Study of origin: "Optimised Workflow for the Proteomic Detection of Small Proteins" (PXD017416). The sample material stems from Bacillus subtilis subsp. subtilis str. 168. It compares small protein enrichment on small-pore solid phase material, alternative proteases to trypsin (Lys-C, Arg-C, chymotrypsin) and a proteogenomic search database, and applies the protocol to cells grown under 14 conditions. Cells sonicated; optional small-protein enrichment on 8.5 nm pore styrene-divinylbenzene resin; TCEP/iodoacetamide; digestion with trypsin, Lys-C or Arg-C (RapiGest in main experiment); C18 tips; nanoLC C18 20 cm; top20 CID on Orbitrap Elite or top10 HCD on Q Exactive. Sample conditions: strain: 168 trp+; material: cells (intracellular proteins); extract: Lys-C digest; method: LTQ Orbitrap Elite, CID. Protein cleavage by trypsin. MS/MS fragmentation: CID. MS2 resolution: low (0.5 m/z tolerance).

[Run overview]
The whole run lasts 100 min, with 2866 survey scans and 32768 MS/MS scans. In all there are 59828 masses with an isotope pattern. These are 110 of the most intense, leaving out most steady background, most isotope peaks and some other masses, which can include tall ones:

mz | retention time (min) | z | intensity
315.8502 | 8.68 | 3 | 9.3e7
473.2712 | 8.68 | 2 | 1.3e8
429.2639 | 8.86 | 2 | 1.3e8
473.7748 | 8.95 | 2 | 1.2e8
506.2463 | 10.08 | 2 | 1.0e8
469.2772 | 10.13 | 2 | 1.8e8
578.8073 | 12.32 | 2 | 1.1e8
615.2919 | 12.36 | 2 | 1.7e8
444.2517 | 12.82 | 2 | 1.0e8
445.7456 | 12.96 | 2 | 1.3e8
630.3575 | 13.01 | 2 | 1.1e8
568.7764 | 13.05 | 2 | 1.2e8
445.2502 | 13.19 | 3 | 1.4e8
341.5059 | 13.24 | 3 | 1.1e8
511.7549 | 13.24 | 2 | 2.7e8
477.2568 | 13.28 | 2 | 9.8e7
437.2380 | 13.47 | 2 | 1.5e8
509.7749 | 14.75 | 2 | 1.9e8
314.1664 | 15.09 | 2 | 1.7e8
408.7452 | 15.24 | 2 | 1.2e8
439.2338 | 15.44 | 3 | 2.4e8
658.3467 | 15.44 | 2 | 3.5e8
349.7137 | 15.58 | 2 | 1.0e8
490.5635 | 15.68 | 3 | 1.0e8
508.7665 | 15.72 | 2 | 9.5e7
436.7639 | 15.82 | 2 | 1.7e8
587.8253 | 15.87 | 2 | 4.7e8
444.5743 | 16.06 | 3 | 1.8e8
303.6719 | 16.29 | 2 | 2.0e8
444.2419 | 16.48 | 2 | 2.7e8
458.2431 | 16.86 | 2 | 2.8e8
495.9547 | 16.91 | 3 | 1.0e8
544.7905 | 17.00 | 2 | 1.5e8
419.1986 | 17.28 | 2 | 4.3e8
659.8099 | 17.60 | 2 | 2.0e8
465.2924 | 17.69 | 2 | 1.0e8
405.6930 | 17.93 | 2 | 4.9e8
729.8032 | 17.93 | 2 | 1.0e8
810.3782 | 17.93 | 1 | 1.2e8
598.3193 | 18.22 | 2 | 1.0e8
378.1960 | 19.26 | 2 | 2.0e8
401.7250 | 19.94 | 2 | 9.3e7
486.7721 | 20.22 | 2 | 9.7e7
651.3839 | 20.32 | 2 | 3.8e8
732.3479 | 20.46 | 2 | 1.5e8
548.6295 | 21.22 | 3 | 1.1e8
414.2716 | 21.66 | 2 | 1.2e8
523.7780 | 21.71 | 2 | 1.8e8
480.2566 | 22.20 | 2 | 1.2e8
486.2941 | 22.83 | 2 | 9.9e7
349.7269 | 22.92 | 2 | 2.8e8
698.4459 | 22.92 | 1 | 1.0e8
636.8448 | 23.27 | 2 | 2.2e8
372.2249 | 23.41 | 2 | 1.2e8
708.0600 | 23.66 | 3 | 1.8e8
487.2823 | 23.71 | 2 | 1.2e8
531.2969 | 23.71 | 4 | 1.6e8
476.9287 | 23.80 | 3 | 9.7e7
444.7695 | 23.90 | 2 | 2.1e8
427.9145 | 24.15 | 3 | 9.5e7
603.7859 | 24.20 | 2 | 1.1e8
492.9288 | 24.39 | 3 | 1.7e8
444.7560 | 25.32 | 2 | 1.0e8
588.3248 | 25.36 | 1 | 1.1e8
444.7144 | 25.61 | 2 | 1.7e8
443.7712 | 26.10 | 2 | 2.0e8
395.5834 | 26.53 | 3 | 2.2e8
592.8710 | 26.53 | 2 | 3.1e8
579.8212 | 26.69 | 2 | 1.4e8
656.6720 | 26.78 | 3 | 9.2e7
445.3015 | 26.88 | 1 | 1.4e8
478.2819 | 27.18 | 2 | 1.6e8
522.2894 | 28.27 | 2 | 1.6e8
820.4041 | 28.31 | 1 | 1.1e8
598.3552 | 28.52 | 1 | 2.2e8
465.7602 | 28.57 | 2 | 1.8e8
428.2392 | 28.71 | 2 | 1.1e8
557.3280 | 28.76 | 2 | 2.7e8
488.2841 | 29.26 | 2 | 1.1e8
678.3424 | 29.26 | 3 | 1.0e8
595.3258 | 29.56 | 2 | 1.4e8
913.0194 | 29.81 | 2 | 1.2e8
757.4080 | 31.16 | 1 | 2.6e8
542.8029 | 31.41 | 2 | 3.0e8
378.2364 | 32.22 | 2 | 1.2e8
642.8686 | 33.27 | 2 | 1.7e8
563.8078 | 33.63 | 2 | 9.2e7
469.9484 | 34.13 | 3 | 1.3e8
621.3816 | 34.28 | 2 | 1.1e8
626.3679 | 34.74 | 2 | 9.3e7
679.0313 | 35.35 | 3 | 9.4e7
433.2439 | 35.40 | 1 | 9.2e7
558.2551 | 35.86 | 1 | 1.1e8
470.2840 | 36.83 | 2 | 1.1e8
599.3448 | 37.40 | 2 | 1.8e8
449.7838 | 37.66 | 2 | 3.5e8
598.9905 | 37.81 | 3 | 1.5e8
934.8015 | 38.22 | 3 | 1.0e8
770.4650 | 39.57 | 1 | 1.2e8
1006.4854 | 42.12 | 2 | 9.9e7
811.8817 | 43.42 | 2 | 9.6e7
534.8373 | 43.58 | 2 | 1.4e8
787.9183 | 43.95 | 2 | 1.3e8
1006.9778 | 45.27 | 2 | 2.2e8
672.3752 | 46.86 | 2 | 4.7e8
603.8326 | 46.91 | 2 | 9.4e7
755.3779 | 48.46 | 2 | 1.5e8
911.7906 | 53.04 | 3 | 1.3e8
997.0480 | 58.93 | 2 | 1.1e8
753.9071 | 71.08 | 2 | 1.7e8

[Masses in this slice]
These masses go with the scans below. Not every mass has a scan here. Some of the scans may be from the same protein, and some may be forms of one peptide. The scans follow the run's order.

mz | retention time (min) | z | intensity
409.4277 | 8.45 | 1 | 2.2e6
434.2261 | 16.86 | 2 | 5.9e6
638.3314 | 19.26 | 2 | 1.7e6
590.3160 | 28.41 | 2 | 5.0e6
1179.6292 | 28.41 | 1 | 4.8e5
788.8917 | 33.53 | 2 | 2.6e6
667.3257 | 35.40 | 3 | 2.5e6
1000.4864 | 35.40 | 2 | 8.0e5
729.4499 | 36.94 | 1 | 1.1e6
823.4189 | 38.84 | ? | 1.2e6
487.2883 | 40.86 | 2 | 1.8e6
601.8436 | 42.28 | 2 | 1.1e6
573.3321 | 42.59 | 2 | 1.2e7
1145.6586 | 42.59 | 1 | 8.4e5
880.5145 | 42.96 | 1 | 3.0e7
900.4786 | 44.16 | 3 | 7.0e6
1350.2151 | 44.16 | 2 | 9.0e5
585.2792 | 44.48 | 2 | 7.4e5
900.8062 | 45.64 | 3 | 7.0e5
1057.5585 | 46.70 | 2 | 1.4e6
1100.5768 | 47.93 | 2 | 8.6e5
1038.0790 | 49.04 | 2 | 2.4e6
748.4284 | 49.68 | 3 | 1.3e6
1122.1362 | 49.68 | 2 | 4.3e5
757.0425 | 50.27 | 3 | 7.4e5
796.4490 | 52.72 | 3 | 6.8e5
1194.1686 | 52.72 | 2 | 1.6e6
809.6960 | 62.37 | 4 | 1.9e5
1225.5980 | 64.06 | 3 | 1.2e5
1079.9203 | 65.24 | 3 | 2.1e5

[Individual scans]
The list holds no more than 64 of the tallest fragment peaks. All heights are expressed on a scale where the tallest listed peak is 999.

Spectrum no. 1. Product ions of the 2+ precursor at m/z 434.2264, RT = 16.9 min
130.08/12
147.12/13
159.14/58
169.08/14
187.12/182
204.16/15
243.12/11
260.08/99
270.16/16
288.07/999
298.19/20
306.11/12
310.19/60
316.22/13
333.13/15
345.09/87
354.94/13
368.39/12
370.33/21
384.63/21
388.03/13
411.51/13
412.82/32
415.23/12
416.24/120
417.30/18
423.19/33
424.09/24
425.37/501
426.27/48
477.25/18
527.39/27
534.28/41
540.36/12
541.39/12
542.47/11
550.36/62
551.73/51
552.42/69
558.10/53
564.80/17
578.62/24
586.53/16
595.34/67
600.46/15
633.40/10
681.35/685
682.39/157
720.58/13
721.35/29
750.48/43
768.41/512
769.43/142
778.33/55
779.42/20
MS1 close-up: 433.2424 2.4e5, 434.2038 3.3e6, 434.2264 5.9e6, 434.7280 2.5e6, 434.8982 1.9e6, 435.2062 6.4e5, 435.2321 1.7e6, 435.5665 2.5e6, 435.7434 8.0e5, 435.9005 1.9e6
Identified fragments: 310.19: y2, 423.19: y3, 552.42: y4, 681.35: y5, 768.41: y6, 384.63: y6++, 187.12: b2, 721.35: b6, 534.28: y4-H2O, 750.48: y6-H2O, 159.14: a2, 288.07: a3, 425.37: precursor-H2O++, 682.39: y5 13C, 769.43: y6 13C
Match: VSEELYK (0.99)

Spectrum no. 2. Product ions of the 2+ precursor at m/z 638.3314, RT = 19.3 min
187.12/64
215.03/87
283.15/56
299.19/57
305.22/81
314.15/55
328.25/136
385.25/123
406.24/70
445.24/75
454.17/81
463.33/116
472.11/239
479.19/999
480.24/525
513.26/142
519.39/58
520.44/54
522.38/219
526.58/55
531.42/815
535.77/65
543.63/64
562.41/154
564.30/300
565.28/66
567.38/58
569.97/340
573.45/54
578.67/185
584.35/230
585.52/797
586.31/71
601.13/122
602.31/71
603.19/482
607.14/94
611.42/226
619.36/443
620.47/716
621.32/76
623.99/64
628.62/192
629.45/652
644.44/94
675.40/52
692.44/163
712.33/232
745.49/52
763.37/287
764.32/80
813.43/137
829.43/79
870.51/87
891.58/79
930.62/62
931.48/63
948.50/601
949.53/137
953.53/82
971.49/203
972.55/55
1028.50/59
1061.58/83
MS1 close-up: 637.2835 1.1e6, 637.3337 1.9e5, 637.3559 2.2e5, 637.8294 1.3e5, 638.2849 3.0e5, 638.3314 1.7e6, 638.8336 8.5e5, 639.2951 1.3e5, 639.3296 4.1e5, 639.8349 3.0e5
Identified fragments: 305.22: y3, 406.24: y4, 463.33: y5, 564.30: y6, 692.44: y7, 763.37: y8, 891.58: y9, 948.50: y10, 1061.58: y11, 531.42: y11++, 215.03: b2, 328.25: b3, 385.25: b4, 513.26: b5, 584.35: b6, 712.33: b7, 813.43: b8, 870.51: b9, 971.49: b10, 1028.50: b11, 445.24: y5-H2O, 675.40: y7-NH3, 745.49: y8-H2O, 930.62: y10-H2O, 931.48: y10-NH3, 522.38: y11-H2O++, 567.38: b6-NH3, 953.53: b10-H2O, 187.12: a2, 629.45: precursor-H2O++, 565.28: y6 13C, 764.32: y8 13C, 949.53: y10 13C, 972.55: b10 13C
Match: DVIGQAQTGTGKT (0.99)

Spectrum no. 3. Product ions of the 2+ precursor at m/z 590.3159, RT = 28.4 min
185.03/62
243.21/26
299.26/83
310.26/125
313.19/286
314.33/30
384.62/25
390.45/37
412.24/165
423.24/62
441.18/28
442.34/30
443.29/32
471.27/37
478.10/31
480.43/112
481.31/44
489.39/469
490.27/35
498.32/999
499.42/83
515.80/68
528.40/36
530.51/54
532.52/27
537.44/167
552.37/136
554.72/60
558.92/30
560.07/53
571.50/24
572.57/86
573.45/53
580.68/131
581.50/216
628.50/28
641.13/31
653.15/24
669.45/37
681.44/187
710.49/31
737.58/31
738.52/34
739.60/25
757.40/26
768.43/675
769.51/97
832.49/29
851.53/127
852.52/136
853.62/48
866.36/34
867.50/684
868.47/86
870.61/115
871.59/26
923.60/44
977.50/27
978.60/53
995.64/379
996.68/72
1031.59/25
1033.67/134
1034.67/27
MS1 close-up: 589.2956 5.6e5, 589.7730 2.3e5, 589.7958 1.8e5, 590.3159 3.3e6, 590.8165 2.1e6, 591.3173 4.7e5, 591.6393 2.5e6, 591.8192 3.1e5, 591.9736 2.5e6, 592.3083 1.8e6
Compared with scan 1, this peptide measures about 312.18 Da heavier. The peaks in common include that scan's y2, y3, y4, y5 and y6. Shifted by that mass: that scan's b6 to 1033.67 (b9 here).
Identified fragments: 310.26: y2, 423.24: y3, 552.37: y4, 681.44: y5, 768.43: y6, 867.50: y7, 995.64: y8, 498.32: y8++, 313.19: b3, 412.24: b4, 628.50: b6, 757.40: b7, 870.61: b8, 1033.67: b9, 977.50: y8-H2O, 978.60: y8-NH3, 489.39: y8-H2O++, 852.52: b8-H2O, 581.50: precursor-H2O++, 769.51: y6 13C, 868.47: y7 13C, 871.59: b8 13C, 996.68: y8 13C, 1034.67: b9 13C
Match: AIQVSEELYK (0.99)

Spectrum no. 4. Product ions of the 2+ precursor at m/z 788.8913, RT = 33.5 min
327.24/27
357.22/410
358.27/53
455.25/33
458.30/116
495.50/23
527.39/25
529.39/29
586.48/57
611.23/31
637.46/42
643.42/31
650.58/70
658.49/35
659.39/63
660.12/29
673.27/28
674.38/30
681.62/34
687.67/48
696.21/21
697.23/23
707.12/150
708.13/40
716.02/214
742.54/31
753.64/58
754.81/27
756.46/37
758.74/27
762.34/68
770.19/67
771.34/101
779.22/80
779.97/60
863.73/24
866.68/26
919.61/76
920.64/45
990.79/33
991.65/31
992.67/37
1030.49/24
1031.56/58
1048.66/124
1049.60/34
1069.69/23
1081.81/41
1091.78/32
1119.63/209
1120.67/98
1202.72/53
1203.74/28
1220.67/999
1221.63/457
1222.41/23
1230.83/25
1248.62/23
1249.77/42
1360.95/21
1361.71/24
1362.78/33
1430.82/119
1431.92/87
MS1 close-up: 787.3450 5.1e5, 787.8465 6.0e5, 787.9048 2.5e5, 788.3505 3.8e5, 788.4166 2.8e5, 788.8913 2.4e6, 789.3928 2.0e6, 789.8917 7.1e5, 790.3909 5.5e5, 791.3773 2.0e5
Identified fragments: 357.22: y3, 458.30: y4, 529.39: y5, 658.49: y6, 753.64: y13++, 455.25: b4, 586.48: b5, 643.42: b6, 919.61: b8, 1048.66: b9, 1119.63: b10, 1220.67: b11, 1430.82: b13, 716.02: b13++, 1030.49: b9-H2O, 1031.56: b9-NH3, 1202.72: b11-H2O, 707.12: b13-H2O++, 358.27: y3 13C, 920.64: b8 13C, 1049.60: b9 13C, 1120.67: b10 13C, 1221.63: b11 13C, 1431.92: b13 13C
Match: AINRMGFEEATPIQ (0.99)

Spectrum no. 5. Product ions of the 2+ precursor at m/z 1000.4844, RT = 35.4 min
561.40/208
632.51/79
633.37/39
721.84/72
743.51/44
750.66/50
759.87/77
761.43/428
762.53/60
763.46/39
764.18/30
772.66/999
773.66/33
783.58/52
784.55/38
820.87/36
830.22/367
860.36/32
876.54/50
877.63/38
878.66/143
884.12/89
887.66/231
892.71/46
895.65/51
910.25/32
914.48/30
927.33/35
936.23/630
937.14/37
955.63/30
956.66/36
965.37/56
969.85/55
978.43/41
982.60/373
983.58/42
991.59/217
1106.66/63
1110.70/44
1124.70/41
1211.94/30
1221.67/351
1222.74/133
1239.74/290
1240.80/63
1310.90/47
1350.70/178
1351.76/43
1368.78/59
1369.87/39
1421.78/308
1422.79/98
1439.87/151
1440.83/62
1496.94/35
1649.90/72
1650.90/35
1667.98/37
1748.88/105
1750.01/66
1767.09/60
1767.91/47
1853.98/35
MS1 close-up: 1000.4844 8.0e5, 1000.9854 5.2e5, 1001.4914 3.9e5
Identified fragments: 561.40: y5, 632.51: y6, 761.43: y7, 876.54: y8, 772.66: y14++, 830.22: y15++, 887.66: y16++, 936.23: y17++, 1124.70: b10, 1239.74: b11, 1368.78: b12, 1439.87: b13, 1667.98: b15, 1767.09: b16, 884.12: b16++, 743.51: y7-H2O, 878.66: y16-H2O++, 1106.66: b10-H2O, 1221.67: b11-H2O, 1350.70: b12-H2O, 1421.78: b13-H2O, 1649.90: b15-H2O, 1748.88: b16-H2O, 991.59: precursor-H2O++, 633.37: y6 13C, 762.53: y7 13C, 1222.74: b11-H2O 13C, 1240.80: b11 13C, 1369.87: b12 13C, 1440.83: b13 13C, 1767.91: b16 13C
Match: EPDDTPVRLTDEAPMVSK (0.99)

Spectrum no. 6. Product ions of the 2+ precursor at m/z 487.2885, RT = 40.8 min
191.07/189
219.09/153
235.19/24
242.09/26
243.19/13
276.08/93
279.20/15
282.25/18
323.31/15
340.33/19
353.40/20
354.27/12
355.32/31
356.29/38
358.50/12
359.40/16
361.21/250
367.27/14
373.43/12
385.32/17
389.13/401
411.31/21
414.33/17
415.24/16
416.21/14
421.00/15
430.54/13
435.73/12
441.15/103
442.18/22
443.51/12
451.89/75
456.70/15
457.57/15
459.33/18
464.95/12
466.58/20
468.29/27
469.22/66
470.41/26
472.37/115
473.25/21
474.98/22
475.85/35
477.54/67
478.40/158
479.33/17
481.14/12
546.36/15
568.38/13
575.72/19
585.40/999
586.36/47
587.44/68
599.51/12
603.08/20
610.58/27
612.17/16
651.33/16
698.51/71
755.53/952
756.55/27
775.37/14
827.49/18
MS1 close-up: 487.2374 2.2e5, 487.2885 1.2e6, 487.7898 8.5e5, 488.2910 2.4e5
Identified fragments: 585.40: y5, 755.53: y7, 451.89: y8++, 219.09: b2, 389.13: b4, 468.29: b5-H2O, 191.07: a2, 361.21: a4, 276.08: y2 or b3, 478.40: precursor-H2O++, 586.36: y5 13C, 756.55: y7 13C
Match: AFGIPLVEK (0.99)

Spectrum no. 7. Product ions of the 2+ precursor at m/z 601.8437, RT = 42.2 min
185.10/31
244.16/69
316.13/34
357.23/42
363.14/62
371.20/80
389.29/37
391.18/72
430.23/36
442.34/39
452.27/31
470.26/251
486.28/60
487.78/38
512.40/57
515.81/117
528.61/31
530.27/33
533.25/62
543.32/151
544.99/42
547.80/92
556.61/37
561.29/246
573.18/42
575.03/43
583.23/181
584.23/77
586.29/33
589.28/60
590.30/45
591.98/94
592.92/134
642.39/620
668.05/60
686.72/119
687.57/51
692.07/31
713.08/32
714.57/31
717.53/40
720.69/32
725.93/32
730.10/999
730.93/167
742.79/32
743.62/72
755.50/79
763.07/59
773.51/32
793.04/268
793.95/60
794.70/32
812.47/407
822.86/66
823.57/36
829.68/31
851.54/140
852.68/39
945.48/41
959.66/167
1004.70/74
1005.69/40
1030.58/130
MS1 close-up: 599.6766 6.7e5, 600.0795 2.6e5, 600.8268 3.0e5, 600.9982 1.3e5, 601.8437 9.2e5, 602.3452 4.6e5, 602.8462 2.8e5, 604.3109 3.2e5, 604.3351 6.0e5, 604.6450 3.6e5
Identified fragments: 642.39: y5, 755.50: y6, 812.47: y7, 959.66: y8, 1030.58: y9, 515.81: y9++, 244.16: b3, 391.18: b4, 561.29: b6, 316.13: y2-NH3, 430.23: b5-H2O, 543.32: b6-H2O, 363.14: a4, 592.92: precursor-H2O++
Match: TAAFGIPLVE[Carbamidomethyl]K (0.70) / another sequence or form (0.30)

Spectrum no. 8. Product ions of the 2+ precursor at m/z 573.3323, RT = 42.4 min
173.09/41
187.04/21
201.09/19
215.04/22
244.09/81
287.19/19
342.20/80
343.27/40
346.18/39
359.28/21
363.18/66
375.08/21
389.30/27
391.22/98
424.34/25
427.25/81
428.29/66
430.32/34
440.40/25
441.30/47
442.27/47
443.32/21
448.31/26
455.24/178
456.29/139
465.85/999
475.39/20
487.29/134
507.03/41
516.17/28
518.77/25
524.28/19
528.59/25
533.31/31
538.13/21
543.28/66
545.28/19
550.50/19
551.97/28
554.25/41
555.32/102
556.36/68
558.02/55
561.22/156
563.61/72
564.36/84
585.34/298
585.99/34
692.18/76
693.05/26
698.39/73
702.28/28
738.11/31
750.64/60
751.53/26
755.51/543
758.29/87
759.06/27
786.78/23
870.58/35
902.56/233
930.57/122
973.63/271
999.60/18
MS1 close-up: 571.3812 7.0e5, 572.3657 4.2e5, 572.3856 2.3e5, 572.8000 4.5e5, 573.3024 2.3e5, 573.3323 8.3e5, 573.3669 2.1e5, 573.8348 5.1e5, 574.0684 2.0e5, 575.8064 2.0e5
Against scan 6, this peptide measures about 172.09 Da heavier. The peaks in common include that scan's y5 and y7. Shifted by that mass: scan 6's b2 to 391.22 (b4 here), b4 to 561.22 (b6 here).
Identified fragments: 375.08: y3, 585.34: y5, 698.39: y6, 755.51: y7, 902.56: y8, 973.63: y9, 487.29: y9++, 173.09: b2, 244.09: b3, 391.22: b4, 448.31: b5, 561.22: b6, 870.58: b9, 999.60: b10, 543.28: b6-H2O, 363.18: a4, 533.31: a6, 564.36: precursor-H2O++
Match: TAAFGIPLVEK (0.99)

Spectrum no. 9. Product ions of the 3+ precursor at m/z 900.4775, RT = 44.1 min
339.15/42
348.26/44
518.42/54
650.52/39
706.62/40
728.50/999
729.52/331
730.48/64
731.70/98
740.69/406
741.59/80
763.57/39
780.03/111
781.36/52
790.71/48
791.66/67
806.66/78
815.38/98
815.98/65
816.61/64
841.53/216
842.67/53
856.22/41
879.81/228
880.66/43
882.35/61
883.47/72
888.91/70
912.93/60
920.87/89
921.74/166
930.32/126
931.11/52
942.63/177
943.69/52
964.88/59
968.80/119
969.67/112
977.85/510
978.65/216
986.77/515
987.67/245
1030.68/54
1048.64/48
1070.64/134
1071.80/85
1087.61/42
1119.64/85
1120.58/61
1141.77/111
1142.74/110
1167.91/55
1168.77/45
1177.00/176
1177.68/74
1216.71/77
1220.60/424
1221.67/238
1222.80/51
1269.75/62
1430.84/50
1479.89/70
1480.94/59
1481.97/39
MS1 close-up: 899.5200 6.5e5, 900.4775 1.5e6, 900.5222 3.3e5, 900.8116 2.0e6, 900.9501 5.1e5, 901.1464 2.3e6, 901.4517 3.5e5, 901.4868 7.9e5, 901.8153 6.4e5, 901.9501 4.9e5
Relative to scan 4, this peptide measures about 1122.64 Da heavier. Recurring here: that scan's b10, b11 and b13. Shifted by that mass: that scan's y3 to 1479.89 (y14 here).
Identified fragments: 348.26: y3, 518.42: y5, 728.50: y7, 841.53: y8, 942.63: y9, 1070.64: y10, 1141.77: y11, 1269.75: y12, 1479.89: y14, 740.69: y14++, 1119.64: b10, 1220.60: b11, 1430.84: b13, 780.03: b14++, 815.38: b15++, 879.81: b16++, 930.32: b17++, 986.77: b18++, 1177.00: b22++, 731.70: y14-H2O++, 650.52: b12-H2O++, 977.85: b18-H2O++, 729.52: y7 13C, 842.67: y8 13C, 943.69: y9 13C, 1071.80: y10 13C, 1120.58: b10 13C, 1221.67: b11 13C, 1480.94: y14 13C
Match: AINRMGFEEATPIQAQTIPLGLSNK (0.99)

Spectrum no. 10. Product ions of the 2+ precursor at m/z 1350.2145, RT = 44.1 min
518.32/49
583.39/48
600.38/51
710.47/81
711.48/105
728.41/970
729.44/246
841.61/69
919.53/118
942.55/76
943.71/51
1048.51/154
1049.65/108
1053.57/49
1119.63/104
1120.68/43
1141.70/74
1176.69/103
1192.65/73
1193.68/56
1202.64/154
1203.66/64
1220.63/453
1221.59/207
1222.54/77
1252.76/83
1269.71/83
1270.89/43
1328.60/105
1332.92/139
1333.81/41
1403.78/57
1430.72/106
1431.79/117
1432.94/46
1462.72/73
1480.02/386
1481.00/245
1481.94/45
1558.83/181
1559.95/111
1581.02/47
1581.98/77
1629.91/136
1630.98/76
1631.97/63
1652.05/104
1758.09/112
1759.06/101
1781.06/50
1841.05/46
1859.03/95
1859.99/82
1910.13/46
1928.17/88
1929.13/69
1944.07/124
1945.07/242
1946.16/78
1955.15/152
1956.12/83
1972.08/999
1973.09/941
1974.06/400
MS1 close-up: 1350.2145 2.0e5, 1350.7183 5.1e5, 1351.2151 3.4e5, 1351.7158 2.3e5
Same neutral mass as scan 9, at another charge and at about the same time. The peaks in common include scan 9's b22++, y5, y7, y8, y9, y11, y12 and y14.
Identified fragments: 518.32: y5, 728.41: y7, 841.61: y8, 942.55: y9, 1141.70: y11, 1269.71: y12, 1480.02: y14, 1581.02: y15, 1652.05: y16, 1781.06: y17, 1910.13: y18, 919.53: b8, 1048.51: b9, 1119.63: b10, 1220.63: b11, 1430.72: b13, 1558.83: b14, 1629.91: b15, 1859.03: b17, 1972.08: b18, 1176.69: b22++, 710.47: y7-H2O, 711.48: y7-NH3, 1053.57: y10-NH3, 1252.76: y12-NH3, 1202.64: b11-H2O, 1841.05: b17-H2O, 1192.65: a11, 1944.07: a18, 729.44: y7 13C, 943.71: y9 13C, 1049.65: b9 13C, 1120.68: b10 13C, 1221.59: b11 13C, 1270.89: y12 13C, 1431.79: b13 13C, 1481.00: y14 13C, 1559.95: b14 13C, 1630.98: b15 13C, 1859.99: b17 13C, 1973.09: b18 13C
Match: AINRMGFEEATPIQAQTIPLGLSNK (0.99)

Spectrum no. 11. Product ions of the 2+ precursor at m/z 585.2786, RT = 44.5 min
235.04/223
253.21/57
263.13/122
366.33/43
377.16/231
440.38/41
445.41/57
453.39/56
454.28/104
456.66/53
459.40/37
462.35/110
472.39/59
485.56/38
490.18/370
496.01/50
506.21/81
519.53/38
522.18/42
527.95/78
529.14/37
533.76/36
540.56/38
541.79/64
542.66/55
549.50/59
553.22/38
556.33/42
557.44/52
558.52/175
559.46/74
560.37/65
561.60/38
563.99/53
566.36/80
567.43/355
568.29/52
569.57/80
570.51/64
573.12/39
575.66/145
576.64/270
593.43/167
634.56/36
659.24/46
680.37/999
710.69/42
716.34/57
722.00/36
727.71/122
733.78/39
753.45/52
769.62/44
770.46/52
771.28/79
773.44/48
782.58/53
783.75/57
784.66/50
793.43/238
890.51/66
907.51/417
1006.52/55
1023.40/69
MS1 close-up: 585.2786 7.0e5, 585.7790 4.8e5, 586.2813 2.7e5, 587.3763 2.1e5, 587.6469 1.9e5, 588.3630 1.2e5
Identified fragments: 506.21: y4, 593.43: y5, 680.37: y6, 793.43: y7, 907.51: y8, 454.28: y8++, 263.13: b2, 377.16: b3, 490.18: b4, 1023.40: b9, 890.51: y8-NH3, 1006.52: b9-NH3, 235.04: a2, 462.35: a4
Match: DFNLSSDLMK (0.99)

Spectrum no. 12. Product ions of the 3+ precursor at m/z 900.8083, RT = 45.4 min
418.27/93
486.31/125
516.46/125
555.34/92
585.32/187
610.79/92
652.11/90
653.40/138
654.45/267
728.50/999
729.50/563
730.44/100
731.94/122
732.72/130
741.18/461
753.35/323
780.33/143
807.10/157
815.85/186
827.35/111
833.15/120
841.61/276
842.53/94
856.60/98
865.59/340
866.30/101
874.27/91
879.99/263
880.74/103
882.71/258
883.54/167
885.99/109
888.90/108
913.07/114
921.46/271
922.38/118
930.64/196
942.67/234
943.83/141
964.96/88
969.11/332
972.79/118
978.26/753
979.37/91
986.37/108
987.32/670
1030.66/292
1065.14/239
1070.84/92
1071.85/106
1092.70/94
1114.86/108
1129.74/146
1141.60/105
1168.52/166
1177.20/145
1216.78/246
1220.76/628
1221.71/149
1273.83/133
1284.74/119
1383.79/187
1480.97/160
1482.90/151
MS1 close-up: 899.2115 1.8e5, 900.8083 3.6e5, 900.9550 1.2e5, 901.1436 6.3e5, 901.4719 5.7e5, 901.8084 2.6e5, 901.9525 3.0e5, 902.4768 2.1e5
Relative to scan 10, this peptide measures about 0.99 Da heavier. Recurring here: scan 10's y7, y8, y9 and y11.
Identified fragments: 728.50: y7, 841.61: y8, 942.67: y9, 1070.84: y10, 1141.60: y11, 1383.79: y13, 1480.97: y14, 741.18: y14++, 827.35: y16++, 610.79: b11++, 780.33: b14++, 815.85: b15++, 879.99: b16++, 930.64: b17++, 987.32: b18++, 1177.20: b22++, 1220.76: b23++, 807.10: b15-H2O++, 978.26: b18-H2O++, 729.50: y7 13C, 842.53: y8 13C, 943.83: y9 13C
Match: AINRMGFEEATPIQ[Deamidated]AQTIPLGLSNK (0.85) / another sequence or form (0.15)

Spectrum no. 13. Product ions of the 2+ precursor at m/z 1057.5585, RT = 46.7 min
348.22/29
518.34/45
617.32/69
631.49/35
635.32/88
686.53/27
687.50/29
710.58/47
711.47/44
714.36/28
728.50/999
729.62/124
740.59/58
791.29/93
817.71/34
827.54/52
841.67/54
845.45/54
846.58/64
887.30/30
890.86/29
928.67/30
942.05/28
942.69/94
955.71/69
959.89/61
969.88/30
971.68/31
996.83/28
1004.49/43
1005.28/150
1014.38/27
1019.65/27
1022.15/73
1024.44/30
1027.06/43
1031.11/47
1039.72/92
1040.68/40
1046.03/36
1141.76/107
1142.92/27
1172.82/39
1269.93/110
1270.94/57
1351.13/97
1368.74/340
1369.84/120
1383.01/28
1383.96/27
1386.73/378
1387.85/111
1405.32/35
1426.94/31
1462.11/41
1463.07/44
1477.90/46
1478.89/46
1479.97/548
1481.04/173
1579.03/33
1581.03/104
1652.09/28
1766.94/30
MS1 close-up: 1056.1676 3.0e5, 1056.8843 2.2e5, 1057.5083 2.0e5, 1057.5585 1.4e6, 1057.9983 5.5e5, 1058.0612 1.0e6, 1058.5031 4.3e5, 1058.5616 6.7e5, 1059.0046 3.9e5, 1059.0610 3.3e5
Against scan 9, this peptide measures about 585.31 Da lighter. Recurring here: scan 9's y5, y7, y8, y9, y11, y12, y14 and y14++. Moved by the same mass: that scan's b11 to 635.32 (b6 here), b13 to 845.45 (b8 here).
Identified fragments: 348.22: y3, 518.34: y5, 631.49: y6, 728.50: y7, 841.67: y8, 942.69: y9, 1141.76: y11, 1269.93: y12, 1383.01: y13, 1479.97: y14, 740.59: y14++, 1581.03: y15, 791.29: y15++, 1652.09: y16, 635.32: b6, 845.45: b8, 1386.73: b13, 1766.94: b17, 710.58: y7-H2O, 617.32: b6-H2O, 714.36: b7-H2O, 827.54: b8-H2O, 1368.74: b13-H2O, 1579.03: b15-H2O, 729.62: y7 13C, 1142.92: y11 13C, 1270.94: y12 13C, 1369.84: b13-H2O 13C, 1383.96: y13 13C, 1387.85: b13 13C, 1481.04: y14 13C
Match: GFEEATPIQAQTIPLGLSNK (0.99)

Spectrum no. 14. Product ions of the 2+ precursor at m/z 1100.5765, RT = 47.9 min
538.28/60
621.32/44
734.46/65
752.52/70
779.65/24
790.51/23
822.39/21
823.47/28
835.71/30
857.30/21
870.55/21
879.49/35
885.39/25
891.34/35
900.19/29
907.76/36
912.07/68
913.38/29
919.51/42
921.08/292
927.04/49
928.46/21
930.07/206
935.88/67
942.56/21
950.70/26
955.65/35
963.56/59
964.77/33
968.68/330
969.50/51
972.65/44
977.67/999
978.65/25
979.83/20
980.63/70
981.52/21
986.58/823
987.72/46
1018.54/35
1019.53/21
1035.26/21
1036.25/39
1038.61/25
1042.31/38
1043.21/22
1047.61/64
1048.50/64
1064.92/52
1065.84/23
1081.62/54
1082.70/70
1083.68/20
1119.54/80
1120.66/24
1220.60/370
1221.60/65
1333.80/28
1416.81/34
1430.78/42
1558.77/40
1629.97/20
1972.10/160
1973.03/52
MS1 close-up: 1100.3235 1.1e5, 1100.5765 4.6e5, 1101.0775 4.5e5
Against scan 9, this peptide measures about 499.27 Da lighter. The peaks in common include that scan's b10, b11, b13, b17++ and b18++. Moved by the same mass: scan 9's y14 to 980.63 (y9 here).
Identified fragments: 980.63: y9, 1081.62: y10, 790.51: b7, 919.51: b8, 1048.50: b9, 1119.54: b10, 1220.60: b11, 1430.78: b13, 1558.77: b14, 1629.97: b15, 930.07: b17++, 1972.10: b18, 986.58: b18++, 752.52: y7-H2O, 963.56: y9-NH3, 921.08: b17-H2O++, 977.67: b18-H2O++, 981.52: y9 13C, 1120.66: b10 13C, 1221.60: b11 13C, 1973.03: b18 13C
Match: AINRMGFEEATPIQAQTIPL (0.99)

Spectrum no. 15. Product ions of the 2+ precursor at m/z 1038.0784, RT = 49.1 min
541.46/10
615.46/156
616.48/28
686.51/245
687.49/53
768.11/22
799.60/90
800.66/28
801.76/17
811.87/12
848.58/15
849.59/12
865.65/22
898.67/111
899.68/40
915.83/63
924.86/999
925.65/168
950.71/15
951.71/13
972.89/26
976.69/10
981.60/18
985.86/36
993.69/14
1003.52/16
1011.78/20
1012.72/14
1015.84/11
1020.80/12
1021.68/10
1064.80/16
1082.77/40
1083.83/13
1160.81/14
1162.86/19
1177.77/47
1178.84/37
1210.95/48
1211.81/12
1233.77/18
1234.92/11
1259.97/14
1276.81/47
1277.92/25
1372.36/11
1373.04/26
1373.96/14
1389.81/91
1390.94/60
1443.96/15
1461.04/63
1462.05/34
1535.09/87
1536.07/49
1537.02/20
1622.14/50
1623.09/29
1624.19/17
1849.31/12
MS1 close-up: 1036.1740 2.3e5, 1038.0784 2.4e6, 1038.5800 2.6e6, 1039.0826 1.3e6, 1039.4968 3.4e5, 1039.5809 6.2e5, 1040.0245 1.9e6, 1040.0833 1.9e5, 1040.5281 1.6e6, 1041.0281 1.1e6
Identified fragments: 615.46: y5, 686.51: y6, 799.60: y7, 898.67: y8, 1082.77: y10, 1210.95: y11, 1535.09: y14, 768.11: y14++, 1622.14: y15, 924.86: y17++, 865.65: b8, 1177.77: b11, 1276.81: b12, 1389.81: b13, 1461.04: b14, 915.83: y17-H2O++, 848.58: b8-NH3, 616.48: y5 13C, 687.49: y6 13C, 800.66: y7 13C, 899.68: y8 13C, 1083.83: y10 13C, 1178.84: b11 13C, 1211.81: y11 13C, 1277.92: b12 13C, 1390.94: b13 13C, 1462.05: b14 13C, 1536.07: y14 13C, 1623.09: y15 13C
Match: INPESPNIQAIVIAPTREL (0.99)

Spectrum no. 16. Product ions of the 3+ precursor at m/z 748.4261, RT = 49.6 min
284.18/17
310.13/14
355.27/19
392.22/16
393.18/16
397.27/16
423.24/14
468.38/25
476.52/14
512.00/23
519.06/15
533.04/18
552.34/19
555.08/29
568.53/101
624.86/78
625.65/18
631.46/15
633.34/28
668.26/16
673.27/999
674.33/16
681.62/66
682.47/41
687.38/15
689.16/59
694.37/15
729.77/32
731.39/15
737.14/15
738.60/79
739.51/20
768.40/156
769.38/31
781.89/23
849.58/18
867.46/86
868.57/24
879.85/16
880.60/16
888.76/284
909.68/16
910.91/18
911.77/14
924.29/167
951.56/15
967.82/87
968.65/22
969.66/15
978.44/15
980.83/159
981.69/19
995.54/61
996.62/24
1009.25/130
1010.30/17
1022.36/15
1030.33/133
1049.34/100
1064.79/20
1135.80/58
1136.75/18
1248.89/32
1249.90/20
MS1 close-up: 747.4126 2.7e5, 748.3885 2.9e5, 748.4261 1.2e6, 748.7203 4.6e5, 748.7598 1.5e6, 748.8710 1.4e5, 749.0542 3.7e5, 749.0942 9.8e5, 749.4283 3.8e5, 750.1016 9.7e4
Against scan 3, the neutral mass is about 1063.64 Da heavier. The peaks in common include that scan's y6, y7 and y8. Moved by the same mass, divided by the ion's charge: scan 3's y8++ to 1030.33 (y18++ here).
Identified fragments: 768.40: y6, 867.46: y7, 995.54: y8, 888.76: y15++, 924.29: y16++, 980.83: y17++, 1030.33: y18++, 468.38: b5, 1135.80: b11, 568.53: b11++, 1248.89: b12, 624.86: b12++, 689.16: b13++, 738.60: b14++, 781.89: b15++, 967.82: b18++, 1049.34: b19++, 769.38: y6 13C, 868.57: y7 13C, 996.62: y8 13C, 1136.75: b11 13C, 1249.90: b12 13C
Match: AIVIAPTRELAIQVSEELYK (0.99)

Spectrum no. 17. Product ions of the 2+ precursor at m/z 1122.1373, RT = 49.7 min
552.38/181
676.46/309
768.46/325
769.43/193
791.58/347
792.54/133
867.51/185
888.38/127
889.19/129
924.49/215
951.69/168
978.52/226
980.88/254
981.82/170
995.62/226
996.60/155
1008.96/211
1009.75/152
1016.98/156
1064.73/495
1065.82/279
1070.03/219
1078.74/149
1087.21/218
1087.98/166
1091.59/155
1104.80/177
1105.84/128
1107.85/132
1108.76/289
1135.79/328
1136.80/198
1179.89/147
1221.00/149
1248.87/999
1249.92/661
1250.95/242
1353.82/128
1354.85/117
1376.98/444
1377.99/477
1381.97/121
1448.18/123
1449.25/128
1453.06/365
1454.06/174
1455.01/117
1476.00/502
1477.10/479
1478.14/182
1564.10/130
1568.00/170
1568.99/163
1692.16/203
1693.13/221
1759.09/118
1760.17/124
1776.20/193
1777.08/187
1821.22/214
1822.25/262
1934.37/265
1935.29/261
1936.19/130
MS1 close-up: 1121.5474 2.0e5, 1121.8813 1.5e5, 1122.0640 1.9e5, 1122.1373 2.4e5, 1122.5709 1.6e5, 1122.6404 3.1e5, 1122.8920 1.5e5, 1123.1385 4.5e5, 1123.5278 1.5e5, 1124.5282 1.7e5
Same neutral mass as scan 16, in a different charge state and at about the same time. Shared peaks include scan 16's b11, b12, y6, y7, y8 and y17++.
Identified fragments: 552.38: y4, 768.46: y6, 867.51: y7, 995.62: y8, 1108.76: y9, 1776.20: y15, 980.88: y17++, 951.69: b9, 1064.73: b10, 1135.79: b11, 1248.87: b12, 1376.98: b13, 1476.00: b14, 1692.16: b16, 1821.22: b17, 978.52: y8-NH3, 1091.59: y9-NH3, 769.43: y6 13C, 996.60: y8 13C, 1065.82: b10 13C, 1136.80: b11 13C, 1249.92: b12 13C, 1377.99: b13 13C, 1477.10: b14 13C, 1693.13: b16 13C, 1777.08: y15 13C, 1822.25: b17 13C
Match: AIVIAPTRELAIQVSEELYK (0.99)

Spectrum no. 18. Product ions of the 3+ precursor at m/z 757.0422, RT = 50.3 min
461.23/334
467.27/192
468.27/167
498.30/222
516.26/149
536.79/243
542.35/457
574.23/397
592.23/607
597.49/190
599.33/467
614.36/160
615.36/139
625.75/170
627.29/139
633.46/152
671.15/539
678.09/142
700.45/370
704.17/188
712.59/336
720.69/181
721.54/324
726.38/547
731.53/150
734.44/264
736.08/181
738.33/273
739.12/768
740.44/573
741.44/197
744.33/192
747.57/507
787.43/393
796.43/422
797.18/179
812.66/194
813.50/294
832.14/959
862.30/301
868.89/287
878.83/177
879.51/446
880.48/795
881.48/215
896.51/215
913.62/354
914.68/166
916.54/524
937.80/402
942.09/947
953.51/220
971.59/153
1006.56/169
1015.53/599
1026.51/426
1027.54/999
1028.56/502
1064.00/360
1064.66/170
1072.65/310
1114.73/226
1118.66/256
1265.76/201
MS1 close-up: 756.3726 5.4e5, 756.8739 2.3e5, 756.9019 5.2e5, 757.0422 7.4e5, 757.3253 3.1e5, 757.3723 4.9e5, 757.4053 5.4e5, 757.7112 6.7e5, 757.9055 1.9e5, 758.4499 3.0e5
Identified fragments: 747.57: y6, 862.30: y7, 1072.65: y9, 536.79: y9++, 796.43: y13++, 832.14: y14++, 913.62: y15++, 942.09: y16++, 1006.56: y17++, 1064.00: y18++, 678.09: b7, 599.33: b11++, 812.66: b15++, 868.89: b16++, 516.26: y4-NH3
Match: AADEGYASYRLPIDTIAEWK (0.99)

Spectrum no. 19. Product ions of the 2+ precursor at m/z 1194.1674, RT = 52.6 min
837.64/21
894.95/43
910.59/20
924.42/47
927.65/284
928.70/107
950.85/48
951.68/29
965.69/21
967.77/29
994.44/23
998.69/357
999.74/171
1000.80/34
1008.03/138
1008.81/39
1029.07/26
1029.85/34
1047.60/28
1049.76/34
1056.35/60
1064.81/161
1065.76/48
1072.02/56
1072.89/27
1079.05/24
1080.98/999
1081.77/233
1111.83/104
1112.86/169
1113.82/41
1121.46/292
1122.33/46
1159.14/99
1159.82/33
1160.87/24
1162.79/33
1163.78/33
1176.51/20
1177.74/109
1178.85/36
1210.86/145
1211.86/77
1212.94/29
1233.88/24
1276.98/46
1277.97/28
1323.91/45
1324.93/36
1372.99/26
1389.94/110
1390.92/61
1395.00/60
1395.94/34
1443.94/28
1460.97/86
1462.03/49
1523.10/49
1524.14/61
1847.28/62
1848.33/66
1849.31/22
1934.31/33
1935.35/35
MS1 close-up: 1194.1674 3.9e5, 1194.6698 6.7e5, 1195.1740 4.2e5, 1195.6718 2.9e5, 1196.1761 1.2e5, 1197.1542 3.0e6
Compared with scan 15, this peptide measures about 312.18 Da heavier. The peaks in common include scan 15's b11, b12, b13 and b14. Moved by the same mass: that scan's y5 to 927.65 (y8 here), y6 to 998.69 (y9 here), y7 to 1111.83 (y10 here), y8 to 1210.86 (y11 here), y10 to 1395.00 (y13 here).
Identified fragments: 927.65: y8, 998.69: y9, 1111.83: y10, 1210.86: y11, 1323.91: y12, 1395.00: y13, 1523.10: y14, 1847.28: y17, 1934.31: y18, 967.77: y18++, 1080.98: y20++, 1177.74: b11, 1276.98: b12, 1389.94: b13, 1460.97: b14, 1121.46: b21++, 910.59: y8-NH3, 1047.60: b10-NH3, 1159.82: b11-H2O, 1372.99: b13-NH3, 1443.94: b14-NH3, 837.64: a8, 965.69: a9, 1064.81: b10 or b20++, 928.70: y8 13C, 999.74: y9 13C, 1178.85: b11 13C, 1211.86: y11 13C, 1277.97: b12 13C, 1324.93: y12 13C, 1390.92: b13 13C, 1395.94: y13 13C, 1462.03: b14 13C, 1848.33: y17 13C, 1935.35: y18 13C
Match: INPESPNIQAIVIAPTRELAIQ (0.99)

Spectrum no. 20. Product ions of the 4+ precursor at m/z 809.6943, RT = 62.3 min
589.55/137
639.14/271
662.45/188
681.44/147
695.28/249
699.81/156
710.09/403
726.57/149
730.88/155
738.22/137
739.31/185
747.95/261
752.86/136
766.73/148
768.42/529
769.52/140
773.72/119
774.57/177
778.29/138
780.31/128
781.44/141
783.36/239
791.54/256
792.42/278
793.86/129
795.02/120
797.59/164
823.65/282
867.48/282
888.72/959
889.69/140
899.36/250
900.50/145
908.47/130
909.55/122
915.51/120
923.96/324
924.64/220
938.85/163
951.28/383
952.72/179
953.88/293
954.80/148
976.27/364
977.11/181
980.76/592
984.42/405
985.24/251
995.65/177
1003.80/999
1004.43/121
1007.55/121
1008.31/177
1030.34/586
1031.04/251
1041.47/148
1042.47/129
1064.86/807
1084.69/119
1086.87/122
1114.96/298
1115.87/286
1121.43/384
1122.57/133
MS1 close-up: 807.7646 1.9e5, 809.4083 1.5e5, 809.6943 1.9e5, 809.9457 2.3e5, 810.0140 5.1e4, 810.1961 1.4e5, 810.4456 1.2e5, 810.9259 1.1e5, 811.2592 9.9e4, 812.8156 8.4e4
Relative to scan 17, the neutral mass is about 992.49 Da heavier. Recurring here: scan 17's y6, y7, y8 and y17++.
Identified fragments: 681.44: y5, 768.42: y6, 867.48: y7, 995.65: y8, 888.72: y15++, 923.96: y16++, 980.76: y17++, 1030.34: y18++, 1086.87: y19++, 1003.80: y27+++, 1064.86: b20++, 1121.43: b21++, 769.52: y6 13C
Match: INPESPNIQAIVIAPTRELAIQVSEELYK (0.99)

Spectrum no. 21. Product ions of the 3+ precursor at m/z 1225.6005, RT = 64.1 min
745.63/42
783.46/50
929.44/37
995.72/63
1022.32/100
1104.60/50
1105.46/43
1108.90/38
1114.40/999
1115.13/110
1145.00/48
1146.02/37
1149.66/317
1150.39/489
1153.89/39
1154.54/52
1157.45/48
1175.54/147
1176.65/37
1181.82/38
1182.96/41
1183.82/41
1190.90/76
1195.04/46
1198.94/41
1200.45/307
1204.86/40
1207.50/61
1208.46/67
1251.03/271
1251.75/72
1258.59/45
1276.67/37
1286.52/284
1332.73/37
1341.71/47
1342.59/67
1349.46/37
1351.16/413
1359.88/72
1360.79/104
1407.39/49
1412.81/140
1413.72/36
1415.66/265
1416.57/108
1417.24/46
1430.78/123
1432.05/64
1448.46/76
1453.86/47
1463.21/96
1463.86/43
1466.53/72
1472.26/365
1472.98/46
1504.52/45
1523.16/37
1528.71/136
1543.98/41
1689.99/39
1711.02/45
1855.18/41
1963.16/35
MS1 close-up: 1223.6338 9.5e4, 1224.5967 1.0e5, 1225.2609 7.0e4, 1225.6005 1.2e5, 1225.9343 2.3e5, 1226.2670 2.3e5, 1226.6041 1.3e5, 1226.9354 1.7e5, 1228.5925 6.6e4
Identified fragments: 1543.98: y13, 1022.32: y18++, 1114.40: y20++, 1149.66: y21++, 1200.45: y22++, 1251.03: y23++, 1351.16: y25++, 1415.66: y26++, 1175.54: b10, 1276.67: b11, 1448.46: b13, 1115.13: b21++, 1359.88: b24++, 1157.45: b10-H2O, 1258.59: b11-H2O, 1430.78: b13-H2O, 1286.52: y24++ or b23++, 1463.21: y27-NH3++ or y27-H2O++, 1528.71: y28++ or b14-NH3, 1176.65: b10 13C
Match: EEMTEILEEATTAPSSVNAQPWRFLVIDSPEGK (0.90)

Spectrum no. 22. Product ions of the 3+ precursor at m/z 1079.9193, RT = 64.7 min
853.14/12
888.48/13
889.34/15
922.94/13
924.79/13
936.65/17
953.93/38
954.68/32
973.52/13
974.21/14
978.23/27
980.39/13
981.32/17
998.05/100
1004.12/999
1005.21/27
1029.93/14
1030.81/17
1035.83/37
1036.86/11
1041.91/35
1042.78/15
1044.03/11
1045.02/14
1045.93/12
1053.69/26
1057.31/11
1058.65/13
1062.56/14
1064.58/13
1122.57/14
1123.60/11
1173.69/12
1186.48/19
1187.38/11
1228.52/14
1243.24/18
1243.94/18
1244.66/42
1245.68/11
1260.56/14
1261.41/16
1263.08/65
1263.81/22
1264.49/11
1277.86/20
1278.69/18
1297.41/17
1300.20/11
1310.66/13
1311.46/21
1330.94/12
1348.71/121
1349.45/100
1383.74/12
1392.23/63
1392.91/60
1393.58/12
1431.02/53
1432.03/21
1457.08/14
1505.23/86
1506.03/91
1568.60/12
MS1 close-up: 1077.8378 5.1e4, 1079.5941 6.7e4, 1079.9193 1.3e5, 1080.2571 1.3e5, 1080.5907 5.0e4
Identified fragments: 1348.71: y24++, 1392.23: y25++, 1505.23: y27++, 1004.12: y27+++, 1041.91: y28+++, 998.05: y27-H2O+++
Match: INPESPNIQ[Deamidated]AIVIAPTRELAIQVSEELYK with an M+1 precursor (0.80) / another sequence or form (0.20)

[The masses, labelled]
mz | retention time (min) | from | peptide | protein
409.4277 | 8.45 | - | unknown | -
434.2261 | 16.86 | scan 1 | VSEELYK | cshA
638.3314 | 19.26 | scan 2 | DVIGQAQTGTGKT | cshA
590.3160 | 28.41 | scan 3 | AIQVSEELYK | cshA
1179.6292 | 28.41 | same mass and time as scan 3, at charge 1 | AIQVSEELYK | cshA
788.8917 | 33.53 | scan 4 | AINRMGFEEATPIQ | cshA
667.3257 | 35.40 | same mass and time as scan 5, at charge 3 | EPDDTPVRLTDEAPMVSK | cshA
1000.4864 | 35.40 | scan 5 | EPDDTPVRLTDEAPMVSK | cshA
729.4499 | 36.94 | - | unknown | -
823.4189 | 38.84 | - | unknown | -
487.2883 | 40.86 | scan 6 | AFGIPLVEK | cshA
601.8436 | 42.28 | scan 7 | TAAFGIPLVE[Carbamidomethyl]K (uncertain) | cshA, if the peptide is right
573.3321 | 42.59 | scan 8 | TAAFGIPLVEK | cshA
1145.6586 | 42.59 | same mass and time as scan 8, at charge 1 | TAAFGIPLVEK | cshA
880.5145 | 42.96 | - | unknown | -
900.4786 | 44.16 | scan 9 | AINRMGFEEATPIQAQTIPLGLSNK | cshA
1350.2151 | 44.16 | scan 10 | AINRMGFEEATPIQAQTIPLGLSNK | cshA
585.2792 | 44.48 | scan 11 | DFNLSSDLMK | cshA
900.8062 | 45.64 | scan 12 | AINRMGFEEATPIQ[Deamidated]AQTIPLGLSNK | cshA
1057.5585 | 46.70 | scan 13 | GFEEATPIQAQTIPLGLSNK | cshA
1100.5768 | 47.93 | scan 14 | AINRMGFEEATPIQAQTIPL | cshA
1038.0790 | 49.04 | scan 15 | INPESPNIQAIVIAPTREL | cshA
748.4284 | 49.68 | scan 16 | AIVIAPTRELAIQVSEELYK | cshA
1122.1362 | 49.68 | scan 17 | AIVIAPTRELAIQVSEELYK | cshA
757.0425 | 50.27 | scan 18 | AADEGYASYRLPIDTIAEWK | ydgI
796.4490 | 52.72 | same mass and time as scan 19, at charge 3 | INPESPNIQAIVIAPTRELAIQ | cshA
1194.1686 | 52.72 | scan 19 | INPESPNIQAIVIAPTRELAIQ | cshA
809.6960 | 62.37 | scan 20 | INPESPNIQAIVIAPTRELAIQVSEELYK | cshA
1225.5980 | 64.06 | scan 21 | EEMTEILEEATTAPSSVNAQPWRFLVIDSPEGK | ydgI
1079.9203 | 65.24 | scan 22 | INPESPNIQ[Deamidated]AIVIAPTRELAIQVSEELYK with an M+1 precursor (uncertain) | cshA, if the peptide is right

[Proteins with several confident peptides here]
- Scans 1, 2, 3, 4, 5, 6, 8, 9, 10, 11, 12, 13, 14, 15, 16, 17, 19 and 20: 15 peptides of DEAD-box ATP-dependent RNA helicase CshA (cshA, P96614). These scans cover residues 7-93 and 426-443 of its 494 residues. Scans 7 and 22 may belong here too.
- Scans 18 and 21: 2 peptides of Putative NAD(P)H nitroreductase YdgI (ydgI, P96707). These scans cover residues 29-61 and 190-209 of its 209 residues.